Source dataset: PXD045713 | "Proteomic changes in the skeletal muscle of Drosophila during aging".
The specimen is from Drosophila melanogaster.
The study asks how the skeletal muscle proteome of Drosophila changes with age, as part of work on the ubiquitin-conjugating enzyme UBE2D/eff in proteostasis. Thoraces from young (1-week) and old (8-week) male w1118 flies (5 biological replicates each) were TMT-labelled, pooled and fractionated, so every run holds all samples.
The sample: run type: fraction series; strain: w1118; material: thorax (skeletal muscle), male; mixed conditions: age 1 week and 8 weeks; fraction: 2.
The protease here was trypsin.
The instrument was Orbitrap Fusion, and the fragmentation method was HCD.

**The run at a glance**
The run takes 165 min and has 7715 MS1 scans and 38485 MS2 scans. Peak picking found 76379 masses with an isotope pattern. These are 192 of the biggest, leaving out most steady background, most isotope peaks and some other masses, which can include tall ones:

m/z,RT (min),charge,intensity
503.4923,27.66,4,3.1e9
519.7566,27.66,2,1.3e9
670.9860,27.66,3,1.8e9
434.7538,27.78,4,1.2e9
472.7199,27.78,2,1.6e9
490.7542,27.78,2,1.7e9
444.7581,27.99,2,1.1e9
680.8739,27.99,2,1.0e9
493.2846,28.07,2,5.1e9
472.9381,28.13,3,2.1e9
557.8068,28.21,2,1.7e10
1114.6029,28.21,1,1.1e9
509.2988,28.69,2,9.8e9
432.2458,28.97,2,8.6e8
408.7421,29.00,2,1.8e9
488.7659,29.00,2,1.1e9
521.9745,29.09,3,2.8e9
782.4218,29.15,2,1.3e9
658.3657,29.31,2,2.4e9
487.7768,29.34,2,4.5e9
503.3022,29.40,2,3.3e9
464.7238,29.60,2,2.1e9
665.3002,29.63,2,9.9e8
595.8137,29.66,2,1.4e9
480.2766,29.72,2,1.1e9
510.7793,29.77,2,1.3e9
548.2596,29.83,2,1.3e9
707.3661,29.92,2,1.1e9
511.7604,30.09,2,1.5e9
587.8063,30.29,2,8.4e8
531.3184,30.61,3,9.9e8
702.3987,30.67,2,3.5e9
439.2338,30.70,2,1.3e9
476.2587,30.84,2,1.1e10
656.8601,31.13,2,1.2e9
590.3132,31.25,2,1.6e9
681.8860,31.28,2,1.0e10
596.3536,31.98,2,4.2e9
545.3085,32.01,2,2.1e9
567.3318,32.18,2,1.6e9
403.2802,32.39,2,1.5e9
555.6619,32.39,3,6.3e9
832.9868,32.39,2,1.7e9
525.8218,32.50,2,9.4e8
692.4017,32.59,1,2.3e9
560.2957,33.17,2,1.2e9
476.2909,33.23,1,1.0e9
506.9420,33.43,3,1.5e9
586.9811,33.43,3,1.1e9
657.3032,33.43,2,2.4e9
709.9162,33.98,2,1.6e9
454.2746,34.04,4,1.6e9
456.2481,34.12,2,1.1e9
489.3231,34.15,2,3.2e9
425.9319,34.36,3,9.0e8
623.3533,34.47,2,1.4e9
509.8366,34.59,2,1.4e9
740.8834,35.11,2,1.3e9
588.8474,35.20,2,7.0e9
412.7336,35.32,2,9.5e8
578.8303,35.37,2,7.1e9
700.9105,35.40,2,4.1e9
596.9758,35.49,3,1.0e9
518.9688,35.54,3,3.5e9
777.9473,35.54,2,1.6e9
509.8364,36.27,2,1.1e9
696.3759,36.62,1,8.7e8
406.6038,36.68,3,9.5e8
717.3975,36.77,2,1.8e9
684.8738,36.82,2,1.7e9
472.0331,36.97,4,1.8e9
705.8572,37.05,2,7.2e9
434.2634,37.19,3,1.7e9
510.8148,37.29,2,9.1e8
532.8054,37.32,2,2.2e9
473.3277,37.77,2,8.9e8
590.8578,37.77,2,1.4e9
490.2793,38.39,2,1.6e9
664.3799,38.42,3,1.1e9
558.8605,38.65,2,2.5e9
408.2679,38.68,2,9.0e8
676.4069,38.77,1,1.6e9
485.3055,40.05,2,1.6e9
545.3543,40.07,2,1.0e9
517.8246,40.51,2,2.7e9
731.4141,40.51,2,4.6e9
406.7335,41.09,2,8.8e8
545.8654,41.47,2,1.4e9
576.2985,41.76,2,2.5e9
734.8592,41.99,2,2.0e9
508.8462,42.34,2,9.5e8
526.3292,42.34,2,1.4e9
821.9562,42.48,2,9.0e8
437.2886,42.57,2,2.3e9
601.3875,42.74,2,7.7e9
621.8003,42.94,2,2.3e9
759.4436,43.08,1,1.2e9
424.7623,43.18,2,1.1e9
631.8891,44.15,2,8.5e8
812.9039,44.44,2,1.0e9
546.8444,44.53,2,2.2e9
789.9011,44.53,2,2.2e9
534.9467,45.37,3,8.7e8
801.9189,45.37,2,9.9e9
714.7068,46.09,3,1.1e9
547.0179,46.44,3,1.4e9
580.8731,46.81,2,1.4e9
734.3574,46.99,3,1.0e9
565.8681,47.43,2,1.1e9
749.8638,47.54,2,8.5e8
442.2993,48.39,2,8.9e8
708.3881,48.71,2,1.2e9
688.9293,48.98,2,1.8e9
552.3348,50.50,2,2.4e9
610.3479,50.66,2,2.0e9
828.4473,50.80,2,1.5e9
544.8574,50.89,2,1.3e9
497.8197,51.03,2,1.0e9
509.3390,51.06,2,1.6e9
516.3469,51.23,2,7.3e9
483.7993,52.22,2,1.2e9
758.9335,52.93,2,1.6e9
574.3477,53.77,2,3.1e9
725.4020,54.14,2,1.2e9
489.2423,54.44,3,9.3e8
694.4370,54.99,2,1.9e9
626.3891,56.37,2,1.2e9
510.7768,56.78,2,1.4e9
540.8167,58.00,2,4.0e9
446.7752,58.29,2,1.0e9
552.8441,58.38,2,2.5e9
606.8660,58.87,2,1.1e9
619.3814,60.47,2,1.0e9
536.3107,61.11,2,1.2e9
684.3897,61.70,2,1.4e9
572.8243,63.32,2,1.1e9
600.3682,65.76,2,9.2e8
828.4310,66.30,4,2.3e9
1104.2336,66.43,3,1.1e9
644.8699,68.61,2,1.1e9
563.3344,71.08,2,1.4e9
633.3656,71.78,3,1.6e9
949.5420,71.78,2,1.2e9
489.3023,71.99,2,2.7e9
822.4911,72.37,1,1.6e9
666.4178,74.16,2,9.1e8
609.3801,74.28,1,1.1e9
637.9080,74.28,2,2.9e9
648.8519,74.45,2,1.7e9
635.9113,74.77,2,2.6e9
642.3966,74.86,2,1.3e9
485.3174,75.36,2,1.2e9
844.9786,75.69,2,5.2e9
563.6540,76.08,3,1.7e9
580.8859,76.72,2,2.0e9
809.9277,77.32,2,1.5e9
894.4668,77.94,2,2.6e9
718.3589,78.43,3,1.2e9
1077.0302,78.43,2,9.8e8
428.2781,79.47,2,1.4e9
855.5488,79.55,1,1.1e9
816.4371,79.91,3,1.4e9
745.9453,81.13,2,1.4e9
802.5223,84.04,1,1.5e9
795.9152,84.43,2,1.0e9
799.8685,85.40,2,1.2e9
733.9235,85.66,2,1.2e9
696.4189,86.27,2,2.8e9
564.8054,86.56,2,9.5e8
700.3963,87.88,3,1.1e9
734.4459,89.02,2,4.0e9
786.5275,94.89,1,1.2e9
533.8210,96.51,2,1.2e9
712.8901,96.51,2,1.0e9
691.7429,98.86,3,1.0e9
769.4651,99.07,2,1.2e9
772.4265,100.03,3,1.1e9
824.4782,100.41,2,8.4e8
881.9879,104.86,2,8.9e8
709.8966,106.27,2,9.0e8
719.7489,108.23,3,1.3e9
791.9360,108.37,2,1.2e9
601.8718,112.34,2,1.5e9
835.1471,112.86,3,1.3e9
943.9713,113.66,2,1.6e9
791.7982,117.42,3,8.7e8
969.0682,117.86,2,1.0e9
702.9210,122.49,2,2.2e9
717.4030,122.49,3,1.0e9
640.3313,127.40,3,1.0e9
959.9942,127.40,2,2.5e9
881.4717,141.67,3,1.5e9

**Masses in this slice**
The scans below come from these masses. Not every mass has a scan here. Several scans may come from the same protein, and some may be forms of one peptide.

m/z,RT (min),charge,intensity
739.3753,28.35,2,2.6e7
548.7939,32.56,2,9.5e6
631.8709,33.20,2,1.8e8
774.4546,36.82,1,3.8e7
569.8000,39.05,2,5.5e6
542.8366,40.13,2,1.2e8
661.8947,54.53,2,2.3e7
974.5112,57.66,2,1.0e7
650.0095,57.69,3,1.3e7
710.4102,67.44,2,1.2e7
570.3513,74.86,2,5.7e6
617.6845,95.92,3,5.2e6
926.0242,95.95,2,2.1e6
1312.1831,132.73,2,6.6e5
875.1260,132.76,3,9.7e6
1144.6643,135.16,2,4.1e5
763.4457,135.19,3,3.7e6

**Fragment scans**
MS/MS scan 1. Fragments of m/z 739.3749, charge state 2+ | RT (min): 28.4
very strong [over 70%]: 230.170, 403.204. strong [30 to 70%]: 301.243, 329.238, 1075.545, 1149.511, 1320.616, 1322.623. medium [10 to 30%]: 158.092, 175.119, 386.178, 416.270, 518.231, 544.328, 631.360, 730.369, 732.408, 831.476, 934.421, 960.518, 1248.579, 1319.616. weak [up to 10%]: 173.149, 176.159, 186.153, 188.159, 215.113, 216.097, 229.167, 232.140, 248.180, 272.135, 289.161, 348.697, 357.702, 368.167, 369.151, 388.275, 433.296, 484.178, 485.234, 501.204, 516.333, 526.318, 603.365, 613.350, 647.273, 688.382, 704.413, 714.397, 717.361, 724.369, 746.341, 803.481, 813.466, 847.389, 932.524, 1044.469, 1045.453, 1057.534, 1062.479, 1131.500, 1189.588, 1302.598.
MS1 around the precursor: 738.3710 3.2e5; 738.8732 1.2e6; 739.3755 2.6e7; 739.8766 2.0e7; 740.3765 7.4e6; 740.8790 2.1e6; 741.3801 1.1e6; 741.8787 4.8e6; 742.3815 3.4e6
Interpretation: [+229.1629]-VSQSTVEDNGGR (99%)
Source protein: Protein bark beetle (bark, M9NDE3)
Marked peaks: y1-NH3 158.09 | y1 175.12 | y2-NH3 215.11 | internal SQ 216.10 | cleaved tag 230.17 | y2 232.14 | y3-NH3 272.14 | y3 289.16 | a1 301.24 | b1 329.24 | y4-NH3 386.18 | a2 388.28 | y4 403.20 | b2 416.27 | y5-NH3 501.20 | a3 516.33 | y5 518.23 | b3-H2O 526.32 | b3 544.33 | a4 603.37 | b4-H2O 613.35 | b4 631.36 | y6 647.27 | a5 704.41 | b5-H2O 714.40 | p-H2O^2+ 730.37 | b5 732.41 | y7 746.34 | a6 803.48 | b6-H2O 813.47 | b6 831.48 | y8 847.39 | a7 932.52 | y9 934.42 | b7 960.52 | y10-H2O 1044.47 | y10-NH3 1045.45 | b8-H2O 1057.53 | y10 1062.48 | b8 1075.55 | y11-H2O 1131.50 | y11 1149.51 | b9 1189.59

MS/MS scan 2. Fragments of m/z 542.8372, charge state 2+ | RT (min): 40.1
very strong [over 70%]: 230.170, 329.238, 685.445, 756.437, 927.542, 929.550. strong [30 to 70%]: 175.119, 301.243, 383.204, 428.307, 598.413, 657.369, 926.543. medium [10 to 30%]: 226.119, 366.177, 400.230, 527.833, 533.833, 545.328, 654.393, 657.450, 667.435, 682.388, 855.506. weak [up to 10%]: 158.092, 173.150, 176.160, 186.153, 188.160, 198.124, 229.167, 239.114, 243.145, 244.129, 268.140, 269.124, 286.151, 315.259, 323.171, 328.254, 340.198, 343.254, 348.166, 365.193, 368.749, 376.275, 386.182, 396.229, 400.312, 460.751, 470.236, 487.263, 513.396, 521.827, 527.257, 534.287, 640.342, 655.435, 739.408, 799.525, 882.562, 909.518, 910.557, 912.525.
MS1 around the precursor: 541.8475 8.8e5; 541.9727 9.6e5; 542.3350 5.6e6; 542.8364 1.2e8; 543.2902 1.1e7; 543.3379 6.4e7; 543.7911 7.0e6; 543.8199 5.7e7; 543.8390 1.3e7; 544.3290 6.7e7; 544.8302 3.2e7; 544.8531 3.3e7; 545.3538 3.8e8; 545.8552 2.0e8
Interpretation: [+229.1629]-VVLGSPQR (95%)
Source protein: FI02079p (CG6067-RA, D3DMH6)
Marked peaks: y1-NH3 158.09 | y1 175.12 | internal PQ-CO 198.12 | internal PQ 226.12 | cleaved tag 230.17 | y2-NH3 286.15 | a1 301.24 | b1 329.24 | y3-NH3 383.20 | y3 400.23 | a2 400.31 | b2 428.31 | y4-NH3 470.24 | y4 487.26 | a3 513.40 | y5-NH3 527.26 | p-H2O^2+ 533.83 | b4 598.41 | y6-NH3 640.34 | y6 657.37 | a5 657.45 | b5-H2O 667.44 | b5 685.45 | y7-NH3 739.41 | y7 756.44 | a7 882.56 | b7 910.56

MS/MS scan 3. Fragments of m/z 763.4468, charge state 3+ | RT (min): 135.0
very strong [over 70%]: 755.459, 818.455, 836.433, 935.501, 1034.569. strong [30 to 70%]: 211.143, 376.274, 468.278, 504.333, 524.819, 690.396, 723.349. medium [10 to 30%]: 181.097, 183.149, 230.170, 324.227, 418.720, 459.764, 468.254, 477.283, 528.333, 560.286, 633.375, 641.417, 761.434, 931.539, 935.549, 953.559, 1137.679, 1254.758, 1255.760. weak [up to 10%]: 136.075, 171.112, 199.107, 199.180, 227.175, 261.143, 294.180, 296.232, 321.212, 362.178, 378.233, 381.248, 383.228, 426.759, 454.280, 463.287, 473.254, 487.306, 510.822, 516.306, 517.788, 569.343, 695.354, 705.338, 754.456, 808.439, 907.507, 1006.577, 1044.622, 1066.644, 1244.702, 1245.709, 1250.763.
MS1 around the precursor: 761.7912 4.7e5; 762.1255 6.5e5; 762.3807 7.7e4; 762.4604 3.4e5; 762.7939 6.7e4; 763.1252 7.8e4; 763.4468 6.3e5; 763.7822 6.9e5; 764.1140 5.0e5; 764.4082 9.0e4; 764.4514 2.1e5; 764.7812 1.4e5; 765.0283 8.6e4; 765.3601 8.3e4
Interpretation: [+229.1629]-ENSYLVVPLILGAGEQK[+229.1629] (99%)
Source protein: Endoribonuclease Dcr-2 (Dcr-2, A1ZAW0)
Marked peaks: imm. Y 136.08 | internal LG 171.11 | internal PL-CO 183.15 | internal LI-CO 199.18 | internal PL 211.14 | internal LI 227.18 | cleaved tag 230.17 | internal PLI 324.23 | y1 376.27 | b2 473.25 | y2-NH3 487.31 | y2 504.33 | b3 560.29 | y3 633.38 | y4 690.40 | a4 695.35 | b4-H2O 705.34 | b4 723.35 | y5 761.43 | a5 808.44 | y6 818.46 | b5 836.43 | a6 907.51 | y7 931.54 | b6 935.50 | a7 1006.58 | b7 1034.57 | y8 1044.62 | b9 1244.70 | b9 iso1 1245.71 | y10 1254.76 | y10 iso1 1255.76

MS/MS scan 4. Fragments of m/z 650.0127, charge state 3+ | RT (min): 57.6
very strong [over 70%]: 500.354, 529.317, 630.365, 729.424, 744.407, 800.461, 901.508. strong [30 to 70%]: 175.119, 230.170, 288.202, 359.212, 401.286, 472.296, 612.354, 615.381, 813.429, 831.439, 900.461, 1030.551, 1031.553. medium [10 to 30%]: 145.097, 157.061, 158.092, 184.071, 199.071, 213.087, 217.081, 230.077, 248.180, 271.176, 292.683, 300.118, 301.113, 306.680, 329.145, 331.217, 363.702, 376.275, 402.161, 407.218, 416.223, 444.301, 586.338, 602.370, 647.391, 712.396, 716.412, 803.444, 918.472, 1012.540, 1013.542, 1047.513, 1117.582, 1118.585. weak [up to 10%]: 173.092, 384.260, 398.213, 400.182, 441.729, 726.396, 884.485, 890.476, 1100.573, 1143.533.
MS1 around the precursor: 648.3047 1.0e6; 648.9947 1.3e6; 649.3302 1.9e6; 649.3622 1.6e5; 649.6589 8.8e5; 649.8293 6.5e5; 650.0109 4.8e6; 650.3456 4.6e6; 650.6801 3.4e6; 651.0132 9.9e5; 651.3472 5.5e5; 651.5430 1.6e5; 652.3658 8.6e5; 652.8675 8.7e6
Interpretation: [+229.1629]-ELGTNSSETANDVILR (99%)
Source protein: Protein phosphatase 1 regulatory subunit 12B (Mbs, M9NEB2)
Marked peaks: internal TA-CO 145.10 | y1-NH3 158.09 | internal TA 173.09 | y1 175.12 | internal SE-H2O 199.07 | internal SE 217.08 | internal ND 230.08 | cleaved tag 230.17 | y2-NH3 271.18 | y2 288.20 | internal AND 301.11 | internal NDV 329.15 | a1 331.22 | b1 359.21 | y3-NH3 384.26 | internal ANDV 400.18 | y3 401.29 | internal TAND 402.16 | a2 444.30 | b2 472.30 | y4 500.35 | b3 529.32 | a4 602.37 | b4-H2O 612.35 | y5 615.38 | b4 630.37 | y6-NH3 712.40 | a5 716.41 | b5-H2O 726.40 | y6 729.42 | b5 744.41 | y7 800.46 | a6 803.44 | b6-H2O 813.43 | b6 831.44 | y8-NH3 884.49 | a7 890.48 | b7-H2O 900.46 | y8 901.51 | b7 918.47 | y9-H2O 1012.54 | y9-H2O iso1 1013.54 | y9 1030.55 | y9 iso1 1031.55 | b8 1047.51 | y10 1117.58 | y10 iso1 1118.59

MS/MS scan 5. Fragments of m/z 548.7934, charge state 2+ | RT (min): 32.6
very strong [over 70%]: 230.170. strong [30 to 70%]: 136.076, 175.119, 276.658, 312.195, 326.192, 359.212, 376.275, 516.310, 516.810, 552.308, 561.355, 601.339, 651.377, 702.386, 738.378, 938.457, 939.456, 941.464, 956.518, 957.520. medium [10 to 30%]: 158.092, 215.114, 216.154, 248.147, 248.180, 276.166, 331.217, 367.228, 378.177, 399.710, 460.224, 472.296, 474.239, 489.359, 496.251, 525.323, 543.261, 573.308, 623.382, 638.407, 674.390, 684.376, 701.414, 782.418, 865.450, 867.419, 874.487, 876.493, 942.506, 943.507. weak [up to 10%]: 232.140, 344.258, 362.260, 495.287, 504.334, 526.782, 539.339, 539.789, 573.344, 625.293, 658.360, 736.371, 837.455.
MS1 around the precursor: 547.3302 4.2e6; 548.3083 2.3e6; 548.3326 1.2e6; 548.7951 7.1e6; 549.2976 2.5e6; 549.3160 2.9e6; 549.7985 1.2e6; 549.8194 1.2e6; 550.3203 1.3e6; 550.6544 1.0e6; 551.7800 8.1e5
Interpretation: [+229.1629]-ELETYGR (99%)
Source protein: Spermathreecae, isoform F (sp3, Q0KI33)
Marked peaks: imm. Y 136.08 | y1-NH3 158.09 | y1 175.12 | y2-NH3 215.11 | cleaved tag 230.17 | y2 232.14 | a1 331.22 | b1 359.21 | y3-NH3 378.18 | b2 472.30 | y4 496.25 | p-H2O^2+ 539.79 | a3 573.34 | b3 601.34 | y5 625.29 | a4 674.39 | b4-H2O 684.38 | b4 702.39 | y6 738.38 | a5 837.46 | b5 865.45

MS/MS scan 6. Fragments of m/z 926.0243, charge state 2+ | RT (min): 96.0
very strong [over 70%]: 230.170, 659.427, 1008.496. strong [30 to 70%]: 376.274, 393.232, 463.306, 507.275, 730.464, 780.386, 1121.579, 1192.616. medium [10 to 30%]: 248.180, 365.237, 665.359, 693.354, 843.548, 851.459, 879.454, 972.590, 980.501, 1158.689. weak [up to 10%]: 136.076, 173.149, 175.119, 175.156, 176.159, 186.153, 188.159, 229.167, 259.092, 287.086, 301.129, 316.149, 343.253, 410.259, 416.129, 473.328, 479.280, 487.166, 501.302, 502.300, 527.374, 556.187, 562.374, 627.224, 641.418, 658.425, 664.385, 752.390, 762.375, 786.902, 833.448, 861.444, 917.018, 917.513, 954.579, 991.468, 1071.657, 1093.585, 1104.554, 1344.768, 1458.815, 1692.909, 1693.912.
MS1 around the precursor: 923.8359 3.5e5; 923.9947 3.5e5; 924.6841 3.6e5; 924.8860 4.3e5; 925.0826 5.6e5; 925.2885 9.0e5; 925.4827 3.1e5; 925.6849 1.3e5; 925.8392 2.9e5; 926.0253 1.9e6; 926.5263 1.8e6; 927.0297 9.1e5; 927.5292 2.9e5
Interpretation: [+229.1629]-YNWSVEIAPVSK[+229.1629] (99%)
Source protein: 60S ribosomal export protein NMD3 (Nmd3, Q9UB80)
Marked peaks: imm. Y 136.08 | cleaved tag 230.17 | internal NW 301.13 | internal SVE 316.15 | a1 365.24 | y1 376.27 | b1 393.23 | y2 463.31 | a2 479.28 | b2 507.28 | y3 562.37 | y4-H2O 641.42 | y4 659.43 | a3 665.36 | b3 693.35 | y5 730.46 | a4 752.39 | b4-H2O 762.38 | b4 780.39 | y6 843.55 | a5 851.46 | b5-H2O 861.44 | b5 879.45 | p-H2O^2+ 917.02 | p-NH3^2+ 917.51 | y7-H2O 954.58 | y7 972.59 | a6 980.50 | b6-NH3 991.47 | b6 1008.50 | y8 1071.66 | a7 1093.59 | b7-NH3 1104.55 | b7 1121.58 | y9 1158.69 | b8 1192.62 | y10 1344.77 | y11 1458.82

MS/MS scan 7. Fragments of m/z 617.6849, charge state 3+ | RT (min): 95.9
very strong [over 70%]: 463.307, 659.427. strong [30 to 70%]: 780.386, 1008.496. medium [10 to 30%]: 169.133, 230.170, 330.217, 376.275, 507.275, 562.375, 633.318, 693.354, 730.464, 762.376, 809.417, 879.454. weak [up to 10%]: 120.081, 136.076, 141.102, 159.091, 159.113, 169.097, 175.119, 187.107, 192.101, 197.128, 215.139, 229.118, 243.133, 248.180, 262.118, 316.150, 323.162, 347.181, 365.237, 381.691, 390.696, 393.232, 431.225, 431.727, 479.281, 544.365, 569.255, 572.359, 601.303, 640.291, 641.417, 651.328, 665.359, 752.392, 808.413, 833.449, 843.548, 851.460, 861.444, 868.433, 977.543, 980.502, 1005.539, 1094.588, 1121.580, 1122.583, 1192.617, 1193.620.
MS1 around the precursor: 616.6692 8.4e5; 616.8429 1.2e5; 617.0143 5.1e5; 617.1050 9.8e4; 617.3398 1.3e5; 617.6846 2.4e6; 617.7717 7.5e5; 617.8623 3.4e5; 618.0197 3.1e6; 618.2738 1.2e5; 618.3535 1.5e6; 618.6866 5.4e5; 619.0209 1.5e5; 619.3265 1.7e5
The same neutral mass as scan 6, at another charge and at about the same time. The peaks in common include scan 6's b7, b8, y1, y2, y3, y4, y5 and y6.
Interpretation: [+229.1629]-YNWSVEIAPVSK[+229.1629] (99%)
Source protein: 60S ribosomal export protein NMD3 (Nmd3, Q9UB80)
Marked peaks: imm. Y 136.08 | internal AP-CO 141.10 | imm. W 159.09 | internal SV-CO 159.11 | internal AP 169.10 | internal PV-CO 169.13 | internal SV 187.11 | internal PV 197.13 | internal EI-CO 215.14 | internal VE 229.12 | cleaved tag 230.17 | internal EI 243.13 | internal SVE 316.15 | y4^2+ 330.22 | a1 365.24 | y1 376.28 | b1 393.23 | y2 463.31 | a2 479.28 | b2 507.28 | y3-H2O 544.37 | y3 562.38 | y4-H2O 641.42 | y4 659.43 | a3 665.36 | b3 693.35 | y5 730.46 | a4 752.39 | b4-H2O 762.38 | b4 780.39 | y6 843.55 | a5 851.46 | b5-H2O 861.44 | b5 879.45 | a6 980.50 | b6 1008.50 | b7 1121.58 | b7 iso1 1122.58 | b8 1192.62 | b8 iso1 1193.62

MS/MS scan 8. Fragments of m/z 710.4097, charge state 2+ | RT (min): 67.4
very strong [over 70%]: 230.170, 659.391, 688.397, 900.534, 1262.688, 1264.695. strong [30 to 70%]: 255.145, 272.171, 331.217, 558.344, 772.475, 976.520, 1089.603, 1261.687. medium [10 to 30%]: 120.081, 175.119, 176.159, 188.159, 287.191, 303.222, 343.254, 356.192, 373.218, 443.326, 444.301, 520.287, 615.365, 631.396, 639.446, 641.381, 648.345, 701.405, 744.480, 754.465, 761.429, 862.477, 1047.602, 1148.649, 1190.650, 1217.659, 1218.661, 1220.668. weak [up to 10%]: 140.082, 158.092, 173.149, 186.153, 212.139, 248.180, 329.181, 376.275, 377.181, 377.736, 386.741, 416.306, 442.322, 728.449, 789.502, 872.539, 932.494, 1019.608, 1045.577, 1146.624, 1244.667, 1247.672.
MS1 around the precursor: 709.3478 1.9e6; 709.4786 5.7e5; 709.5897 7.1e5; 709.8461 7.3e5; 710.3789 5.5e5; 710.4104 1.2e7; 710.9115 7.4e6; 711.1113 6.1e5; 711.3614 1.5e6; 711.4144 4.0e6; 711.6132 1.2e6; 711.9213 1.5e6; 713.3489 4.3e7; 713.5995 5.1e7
Interpretation: [+229.1629]-TLNTIQFTPR (99%)
Source protein: Endoribonuclease Dcr-2 (Dcr-2, A1ZAW0)
Marked peaks: imm. F 120.08 | y1-NH3 158.09 | y1 175.12 | cleaved tag 230.17 | y2-NH3 255.15 | y2 272.17 | a1 303.22 | internal LNT 329.18 | b1 331.22 | y3-NH3 356.19 | y3 373.22 | internal QFT 377.18 | a2 416.31 | b2 444.30 | y4 520.29 | b3 558.34 | a4 631.40 | b4-H2O 641.38 | y5 648.35 | b4 659.39 | p-H2O^2+ 701.41 | a5 744.48 | b5-H2O 754.47 | y6 761.43 | b5 772.48 | y7 862.48 | a6 872.54 | b6 900.53 | y8 976.52 | a7 1019.61 | b7 1047.60 | y9 1089.60 | b8 1148.65

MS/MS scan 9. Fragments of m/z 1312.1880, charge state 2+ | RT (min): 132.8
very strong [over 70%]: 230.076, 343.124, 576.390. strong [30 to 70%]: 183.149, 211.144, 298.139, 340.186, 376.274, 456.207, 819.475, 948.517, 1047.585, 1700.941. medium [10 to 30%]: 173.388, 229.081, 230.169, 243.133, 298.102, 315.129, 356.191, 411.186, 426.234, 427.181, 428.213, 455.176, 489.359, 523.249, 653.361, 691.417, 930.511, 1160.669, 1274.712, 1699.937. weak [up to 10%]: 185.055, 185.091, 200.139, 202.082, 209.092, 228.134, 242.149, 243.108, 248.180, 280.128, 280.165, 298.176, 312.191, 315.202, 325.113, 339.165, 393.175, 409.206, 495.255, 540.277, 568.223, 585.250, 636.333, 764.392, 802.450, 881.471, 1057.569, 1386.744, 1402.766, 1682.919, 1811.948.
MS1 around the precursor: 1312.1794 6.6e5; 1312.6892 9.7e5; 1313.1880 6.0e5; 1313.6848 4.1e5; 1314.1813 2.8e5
Interpretation: [+42.0106]-ADNLEPLEPSLQNLVEQDSLK[+229.1629] (99%)
Source protein: ATPase ASNA1 homolog (CG1598, Q7JWD3)
Marked peaks: internal PL-CO 183.15 | internal PS 185.09 | internal NL-CO 200.14 | internal DN-CO 202.08 | internal PL 211.14 | internal NL 228.13 | b2 229.08 | internal DN 230.08 | cleaved tag 230.17 | internal LQ 242.15 | internal QN 243.11 | internal LE 243.13 | internal PSL-H2O 280.17 | internal PSL 298.18 | a3 315.13 | b3-H2O 325.11 | internal LEP 340.19 | b3 343.12 | internal LQN 356.19 | y1 376.27 | internal PSLQ 426.23 | a4 428.21 | b4 456.21 | y2 489.36 | internal PSLQN 540.28 | b5-NH3 568.22 | y3 576.39 | b5 585.25 | internal PSLQNL 653.36 | y4 691.42 | y5-NH3 802.45 | y5 819.48 | y6-H2O 930.51 | y6 948.52 | y7 1047.59 | y8 1160.67 | y9 1274.71 | y10 1402.77 | y13-NH3 1682.92 | y13 1699.94 | y13 iso1 1700.94 | y14-NH3 1811.95

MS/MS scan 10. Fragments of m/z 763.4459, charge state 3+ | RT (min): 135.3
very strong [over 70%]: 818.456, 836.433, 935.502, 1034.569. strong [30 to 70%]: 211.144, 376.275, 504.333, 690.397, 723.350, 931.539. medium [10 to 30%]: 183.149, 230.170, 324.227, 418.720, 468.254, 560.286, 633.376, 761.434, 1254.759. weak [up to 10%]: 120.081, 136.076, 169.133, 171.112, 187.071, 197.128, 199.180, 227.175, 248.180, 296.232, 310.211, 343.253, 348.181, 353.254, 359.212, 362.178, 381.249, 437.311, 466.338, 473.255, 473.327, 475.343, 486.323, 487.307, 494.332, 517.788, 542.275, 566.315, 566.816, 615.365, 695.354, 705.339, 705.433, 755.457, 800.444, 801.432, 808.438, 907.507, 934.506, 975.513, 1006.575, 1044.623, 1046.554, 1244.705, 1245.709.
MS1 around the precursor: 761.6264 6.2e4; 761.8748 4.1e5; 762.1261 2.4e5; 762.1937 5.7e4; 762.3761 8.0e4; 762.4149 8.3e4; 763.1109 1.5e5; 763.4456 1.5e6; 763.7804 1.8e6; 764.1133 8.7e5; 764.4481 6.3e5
Same precursor as scan 3 and at about the same time. Recurring here: scan 3's y2, y3, y4, y5, y6, y7, y8 and y10.
Interpretation: [+229.1629]-ENSYLVVPLILGAGEQK[+229.1629] (99%)
Source protein: Endoribonuclease Dcr-2 (Dcr-2, A1ZAW0)
Marked peaks: imm. Y 136.08 | internal VP-CO 169.13 | internal LG 171.11 | internal PL-CO 183.15 | internal GE 187.07 | internal VP 197.13 | internal LI-CO 199.18 | internal PL 211.14 | internal LI 227.18 | cleaved tag 230.17 | internal VPL 310.21 | internal PLI 324.23 | b1 359.21 | y1 376.28 | internal PLIL 437.31 | b2 473.26 | y2-H2O 486.32 | y2-NH3 487.31 | internal PLILG 494.33 | y2 504.33 | b3-H2O 542.28 | b3 560.29 | y3-H2O 615.37 | y3 633.38 | y4 690.40 | a4 695.35 | b4-H2O 705.34 | b4 723.35 | y5 761.43 | y6-H2O 800.44 | y6-NH3 801.43 | a5 808.44 | y6 818.46 | b5 836.43 | a6 907.51 | y7 931.54 | b6 935.50 | a7 1006.58 | b7 1034.57 | y8 1044.62 | b9 1244.71 | b9 iso1 1245.71 | y10 1254.76

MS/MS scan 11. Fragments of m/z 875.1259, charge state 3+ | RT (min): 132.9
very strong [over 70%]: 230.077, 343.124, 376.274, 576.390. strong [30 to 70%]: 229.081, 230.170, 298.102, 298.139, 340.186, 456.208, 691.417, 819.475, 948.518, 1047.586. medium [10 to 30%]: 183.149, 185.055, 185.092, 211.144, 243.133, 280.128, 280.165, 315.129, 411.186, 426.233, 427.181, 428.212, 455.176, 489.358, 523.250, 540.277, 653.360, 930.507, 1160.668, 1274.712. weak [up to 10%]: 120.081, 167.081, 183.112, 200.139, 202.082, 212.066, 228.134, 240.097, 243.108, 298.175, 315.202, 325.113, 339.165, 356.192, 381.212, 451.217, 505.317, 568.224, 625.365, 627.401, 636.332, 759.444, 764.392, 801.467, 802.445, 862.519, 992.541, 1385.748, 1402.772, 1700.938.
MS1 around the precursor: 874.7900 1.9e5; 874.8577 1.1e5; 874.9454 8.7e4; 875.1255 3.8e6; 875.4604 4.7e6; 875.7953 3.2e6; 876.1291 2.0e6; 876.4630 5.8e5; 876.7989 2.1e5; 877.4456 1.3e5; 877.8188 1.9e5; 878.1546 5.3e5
The same neutral mass as scan 9, in a different charge state and at about the same time. Shared peaks include that scan's y3, y4, y5, y6, y7, y8, y9 and y10.
Interpretation: [+42.0106]-ADNLEPLEPSLQNLVEQDSLK[+229.1629] (99%)
Source protein: ATPase ASNA1 homolog (CG1598, Q7JWD3)
Marked peaks: internal PS-H2O 167.08 | internal PL-CO 183.15 | internal PS 185.09 | internal NL-CO 200.14 | internal DN-CO 202.08 | internal PL 211.14 | internal NL 228.13 | b2 229.08 | internal DN 230.08 | cleaved tag 230.17 | internal QN 243.11 | internal LE 243.13 | internal PSL-H2O 280.17 | internal PSL 298.18 | a3 315.13 | b3-H2O 325.11 | internal LEP 340.19 | b3 343.12 | internal LQN 356.19 | y1 376.27 | internal PSLQ 426.23 | a4 428.21 | b4 456.21 | y2 489.36 | internal PSLQN 540.28 | b5-NH3 568.22 | y3 576.39 | internal PSLQNL 653.36 | y4 691.42 | y5-H2O 801.47 | y5-NH3 802.45 | y5 819.48 | y6-H2O 930.51 | y6 948.52 | y7 1047.59 | y8 1160.67 | y9 1274.71 | y10-NH3 1385.75 | y10 1402.77

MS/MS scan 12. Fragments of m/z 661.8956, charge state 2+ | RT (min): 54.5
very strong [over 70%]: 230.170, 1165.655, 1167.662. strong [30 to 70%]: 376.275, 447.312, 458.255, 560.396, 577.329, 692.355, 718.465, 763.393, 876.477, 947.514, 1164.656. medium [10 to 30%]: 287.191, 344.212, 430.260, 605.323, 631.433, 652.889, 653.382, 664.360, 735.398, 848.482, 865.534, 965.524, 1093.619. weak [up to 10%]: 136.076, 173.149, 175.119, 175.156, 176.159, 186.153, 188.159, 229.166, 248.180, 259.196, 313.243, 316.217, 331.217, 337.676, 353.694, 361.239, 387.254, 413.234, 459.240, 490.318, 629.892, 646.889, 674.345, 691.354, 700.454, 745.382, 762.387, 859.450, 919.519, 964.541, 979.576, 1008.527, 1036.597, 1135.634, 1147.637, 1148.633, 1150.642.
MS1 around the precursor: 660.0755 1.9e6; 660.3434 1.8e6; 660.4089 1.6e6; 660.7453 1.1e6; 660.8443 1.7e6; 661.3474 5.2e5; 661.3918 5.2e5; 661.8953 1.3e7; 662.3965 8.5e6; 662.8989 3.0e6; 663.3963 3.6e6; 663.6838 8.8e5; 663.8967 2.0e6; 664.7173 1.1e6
Interpretation: [+229.1629]-GGNFSALAK[+229.1629] (99%)
Source protein: phosphoinositide 5-phosphatase (Synj, Q5U0V7)
Marked peaks: cleaved tag 230.17 | a1 259.20 | b1 287.19 | y4^2+ 316.22 | b2 344.21 | y1 376.28 | a3 430.26 | y2 447.31 | b3 458.26 | y3 560.40 | a4 577.33 | b4 605.32 | y4 631.43 | p-H2O^2+ 652.89 | p-NH3^2+ 653.38 | a5 664.36 | b5-H2O 674.35 | b5 692.36 | y5-H2O 700.45 | y5 718.47 | a6 735.40 | b6-H2O 745.38 | b6 763.39 | a7 848.48 | b7-NH3 859.45 | y6 865.53 | b7 876.48 | a8 919.52 | b8 947.51 | y7 979.58 | y8 1036.60

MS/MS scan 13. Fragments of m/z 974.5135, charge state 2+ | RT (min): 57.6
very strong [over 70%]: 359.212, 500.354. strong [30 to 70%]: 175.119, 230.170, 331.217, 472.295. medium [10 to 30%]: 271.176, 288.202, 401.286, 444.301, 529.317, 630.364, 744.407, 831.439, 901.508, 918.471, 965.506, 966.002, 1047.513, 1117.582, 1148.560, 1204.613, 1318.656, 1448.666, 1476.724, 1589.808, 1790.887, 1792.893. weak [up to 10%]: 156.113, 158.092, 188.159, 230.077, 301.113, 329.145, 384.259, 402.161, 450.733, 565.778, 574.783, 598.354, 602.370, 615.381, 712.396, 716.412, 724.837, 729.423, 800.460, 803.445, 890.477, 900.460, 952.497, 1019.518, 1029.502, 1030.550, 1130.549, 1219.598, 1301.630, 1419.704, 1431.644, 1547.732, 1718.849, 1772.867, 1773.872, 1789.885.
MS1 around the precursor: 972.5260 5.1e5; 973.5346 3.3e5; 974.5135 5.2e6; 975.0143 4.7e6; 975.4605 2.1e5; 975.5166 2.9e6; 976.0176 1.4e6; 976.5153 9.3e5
The same neutral mass as scan 4, at another charge and at about the same time. Recurring here: scan 4's y3, y4, y5, y6, y7, y8, y9 and y10.
Interpretation: [+229.1629]-ELGTNSSETANDVILR (99%)
Source protein: Protein phosphatase 1 regulatory subunit 12B (Mbs, M9NEB2)
Marked peaks: y1-NH3 158.09 | y1 175.12 | internal ND 230.08 | cleaved tag 230.17 | y2-NH3 271.18 | y2 288.20 | internal AND 301.11 | internal NDV 329.15 | a1 331.22 | b1 359.21 | y3-NH3 384.26 | y3 401.29 | internal TAND 402.16 | a2 444.30 | b2 472.30 | y4 500.35 | b3 529.32 | y5-NH3 598.35 | a4 602.37 | y5 615.38 | b4 630.36 | y6-NH3 712.40 | a5 716.41 | y6 729.42 | b5 744.41 | y7 800.46 | a6 803.45 | b6 831.44 | a7 890.48 | b7-H2O 900.46 | y8 901.51 | b7 918.47 | p-H2O^2+ 965.51 | p-NH3^2+ 966.00 | a8 1019.52 | b8-H2O 1029.50 | y9 1030.55 | b8 1047.51 | y10 1117.58 | b9-H2O 1130.55 | b9 1148.56 | y11 1204.61 | b10 1219.60 | y12-NH3 1301.63 | y12 1318.66 | y13 1419.70 | b12-NH3 1431.64 | b12 1448.67 | y14 1476.72 | b13 1547.73 | y15 1589.81

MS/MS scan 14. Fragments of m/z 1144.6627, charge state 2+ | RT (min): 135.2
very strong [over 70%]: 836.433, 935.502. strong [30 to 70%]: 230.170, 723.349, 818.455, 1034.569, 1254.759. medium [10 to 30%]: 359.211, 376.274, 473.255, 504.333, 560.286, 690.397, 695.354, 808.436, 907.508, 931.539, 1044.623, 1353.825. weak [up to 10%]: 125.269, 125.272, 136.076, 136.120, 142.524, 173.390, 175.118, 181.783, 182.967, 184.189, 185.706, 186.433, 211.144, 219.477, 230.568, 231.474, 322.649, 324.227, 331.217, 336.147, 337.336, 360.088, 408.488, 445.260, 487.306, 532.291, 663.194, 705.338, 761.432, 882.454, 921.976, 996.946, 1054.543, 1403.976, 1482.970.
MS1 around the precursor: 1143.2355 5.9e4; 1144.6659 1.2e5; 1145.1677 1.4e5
Same neutral mass as scan 10, in a different charge state and at about the same time. The peaks in common include that scan's y1, y2, y4, y5, y6, y7, y8 and y10.
Interpretation: [+229.1629]-ENSYLVVPLILGAGEQK[+229.1629] (99%)
Source protein: Endoribonuclease Dcr-2 (Dcr-2, A1ZAW0)
Marked peaks: imm. Y 136.08 | internal PL 211.14 | cleaved tag 230.17 | internal PLI 324.23 | a1 331.22 | b1 359.21 | y1 376.27 | a2 445.26 | b2 473.26 | y2-NH3 487.31 | y2 504.33 | a3 532.29 | b3 560.29 | y4 690.40 | a4 695.35 | b4-H2O 705.34 | b4 723.35 | y5 761.43 | a5 808.44 | y6 818.46 | b5 836.43 | a6 907.51 | y7 931.54 | b6 935.50 | b7 1034.57 | y8 1044.62 | y10 1254.76 | y11 1353.83

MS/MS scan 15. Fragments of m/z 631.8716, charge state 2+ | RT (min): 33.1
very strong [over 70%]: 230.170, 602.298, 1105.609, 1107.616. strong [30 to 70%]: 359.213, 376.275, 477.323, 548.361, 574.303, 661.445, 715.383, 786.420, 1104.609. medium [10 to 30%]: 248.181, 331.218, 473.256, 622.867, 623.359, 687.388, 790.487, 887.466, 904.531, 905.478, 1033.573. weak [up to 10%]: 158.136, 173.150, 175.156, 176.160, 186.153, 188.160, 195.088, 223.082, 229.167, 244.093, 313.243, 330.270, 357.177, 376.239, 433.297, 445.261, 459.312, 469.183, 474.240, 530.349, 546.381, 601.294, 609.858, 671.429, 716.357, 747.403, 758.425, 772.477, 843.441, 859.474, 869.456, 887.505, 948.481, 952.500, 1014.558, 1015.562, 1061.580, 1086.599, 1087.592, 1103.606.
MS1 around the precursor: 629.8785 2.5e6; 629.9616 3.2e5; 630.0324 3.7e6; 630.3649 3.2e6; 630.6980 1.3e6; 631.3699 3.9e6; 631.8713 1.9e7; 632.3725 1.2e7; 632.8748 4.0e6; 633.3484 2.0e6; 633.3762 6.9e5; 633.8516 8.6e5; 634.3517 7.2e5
Interpretation: [+229.1629]-ENEIATK[+229.1629] (99%)
Source protein: RH45818p (SPARC, Q8SY75)
Marked peaks: cleaved tag 230.17 | internal NE 244.09 | a1 331.22 | internal NEI 357.18 | b1 359.21 | y1 376.28 | a2 445.26 | y2-H2O 459.31 | b2 473.26 | y2 477.32 | y3-H2O 530.35 | y3 548.36 | a3 574.30 | b3 602.30 | p-H2O^2+ 622.87 | p-NH3^2+ 623.36 | y4 661.45 | a4 687.39 | b4 715.38 | a5 758.43 | y5-H2O 772.48 | b5 786.42 | y5 790.49 | a6 859.47 | b6-H2O 869.46 | b6 887.47 | y6-NH3 887.51 | y6 904.53

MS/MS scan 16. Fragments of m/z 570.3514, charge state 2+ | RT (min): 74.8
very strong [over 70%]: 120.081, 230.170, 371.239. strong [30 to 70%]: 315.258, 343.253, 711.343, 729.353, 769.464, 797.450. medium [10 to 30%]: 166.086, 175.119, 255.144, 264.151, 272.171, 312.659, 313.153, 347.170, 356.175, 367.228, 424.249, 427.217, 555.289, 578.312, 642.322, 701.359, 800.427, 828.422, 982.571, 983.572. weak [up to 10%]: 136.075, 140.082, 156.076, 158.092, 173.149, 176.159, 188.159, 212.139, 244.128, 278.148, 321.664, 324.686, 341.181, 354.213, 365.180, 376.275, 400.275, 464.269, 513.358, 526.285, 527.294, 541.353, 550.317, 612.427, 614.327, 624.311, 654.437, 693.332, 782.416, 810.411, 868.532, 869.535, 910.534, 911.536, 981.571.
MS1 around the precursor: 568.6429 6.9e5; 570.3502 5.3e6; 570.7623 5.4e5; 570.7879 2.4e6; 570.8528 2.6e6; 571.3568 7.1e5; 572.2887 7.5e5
Interpretation: [+229.1629]-LPTLDVPR (99%)
Source protein: Spermathreecae, isoform F (sp3, Q0KI33)
Marked peaks: y1-NH3 158.09 | y1 175.12 | cleaved tag 230.17 | y2-NH3 255.14 | y2 272.17 | a1 315.26 | b1 343.25 | y3-NH3 354.21 | y3 371.24 | internal PTLD 427.22 | a3 513.36 | internal PTLDV 526.29 | b3 541.35 | b4 654.44 | b5 769.46 | y7 797.45 | b6 868.53

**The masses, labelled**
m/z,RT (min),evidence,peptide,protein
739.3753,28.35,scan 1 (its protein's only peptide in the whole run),[+229.1629]-VSQSTVEDNGGR,bark (rests on one peptide)
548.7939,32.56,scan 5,[+229.1629]-ELETYGR,sp3
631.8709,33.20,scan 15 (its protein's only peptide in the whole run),[+229.1629]-ENEIATK[+229.1629],SPARC (rests on one peptide)
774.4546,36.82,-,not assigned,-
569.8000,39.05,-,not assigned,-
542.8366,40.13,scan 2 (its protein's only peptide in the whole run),[+229.1629]-VVLGSPQR,FI02079p (D3DMH6) (rests on one peptide)
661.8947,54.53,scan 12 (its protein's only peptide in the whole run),[+229.1629]-GGNFSALAK[+229.1629],Synj (rests on one peptide)
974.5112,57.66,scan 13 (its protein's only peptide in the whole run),[+229.1629]-ELGTNSSETANDVILR,Mbs (rests on one peptide)
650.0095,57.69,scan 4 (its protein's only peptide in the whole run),[+229.1629]-ELGTNSSETANDVILR,Mbs (rests on one peptide)
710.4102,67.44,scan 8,[+229.1629]-TLNTIQFTPR,Dcr-2
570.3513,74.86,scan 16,[+229.1629]-LPTLDVPR,sp3
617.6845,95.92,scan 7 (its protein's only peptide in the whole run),[+229.1629]-YNWSVEIAPVSK[+229.1629],Nmd3 (rests on one peptide)
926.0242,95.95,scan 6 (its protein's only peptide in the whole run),[+229.1629]-YNWSVEIAPVSK[+229.1629],Nmd3 (rests on one peptide)
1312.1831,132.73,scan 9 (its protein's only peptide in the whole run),[+42.0106]-ADNLEPLEPSLQNLVEQDSLK[+229.1629],CG1598 (rests on one peptide)
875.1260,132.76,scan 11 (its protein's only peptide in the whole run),[+42.0106]-ADNLEPLEPSLQNLVEQDSLK[+229.1629],CG1598 (rests on one peptide)
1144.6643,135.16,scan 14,[+229.1629]-ENSYLVVPLILGAGEQK[+229.1629],Dcr-2
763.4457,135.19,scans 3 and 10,[+229.1629]-ENSYLVVPLILGAGEQK[+229.1629],Dcr-2

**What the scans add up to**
- Scans 3, 8, 10 and 14: 2 peptides of Endoribonuclease Dcr-2 (Dcr-2, A1ZAW0). These scans cover residues 826-842 and 1265-1274 of its 1722 residues.
- Scans 5 and 16: 2 peptides of Spermathreecae, isoform F (sp3, Q0KI33). These scans cover residues 363-369 and 838-845 of its 1142 residues.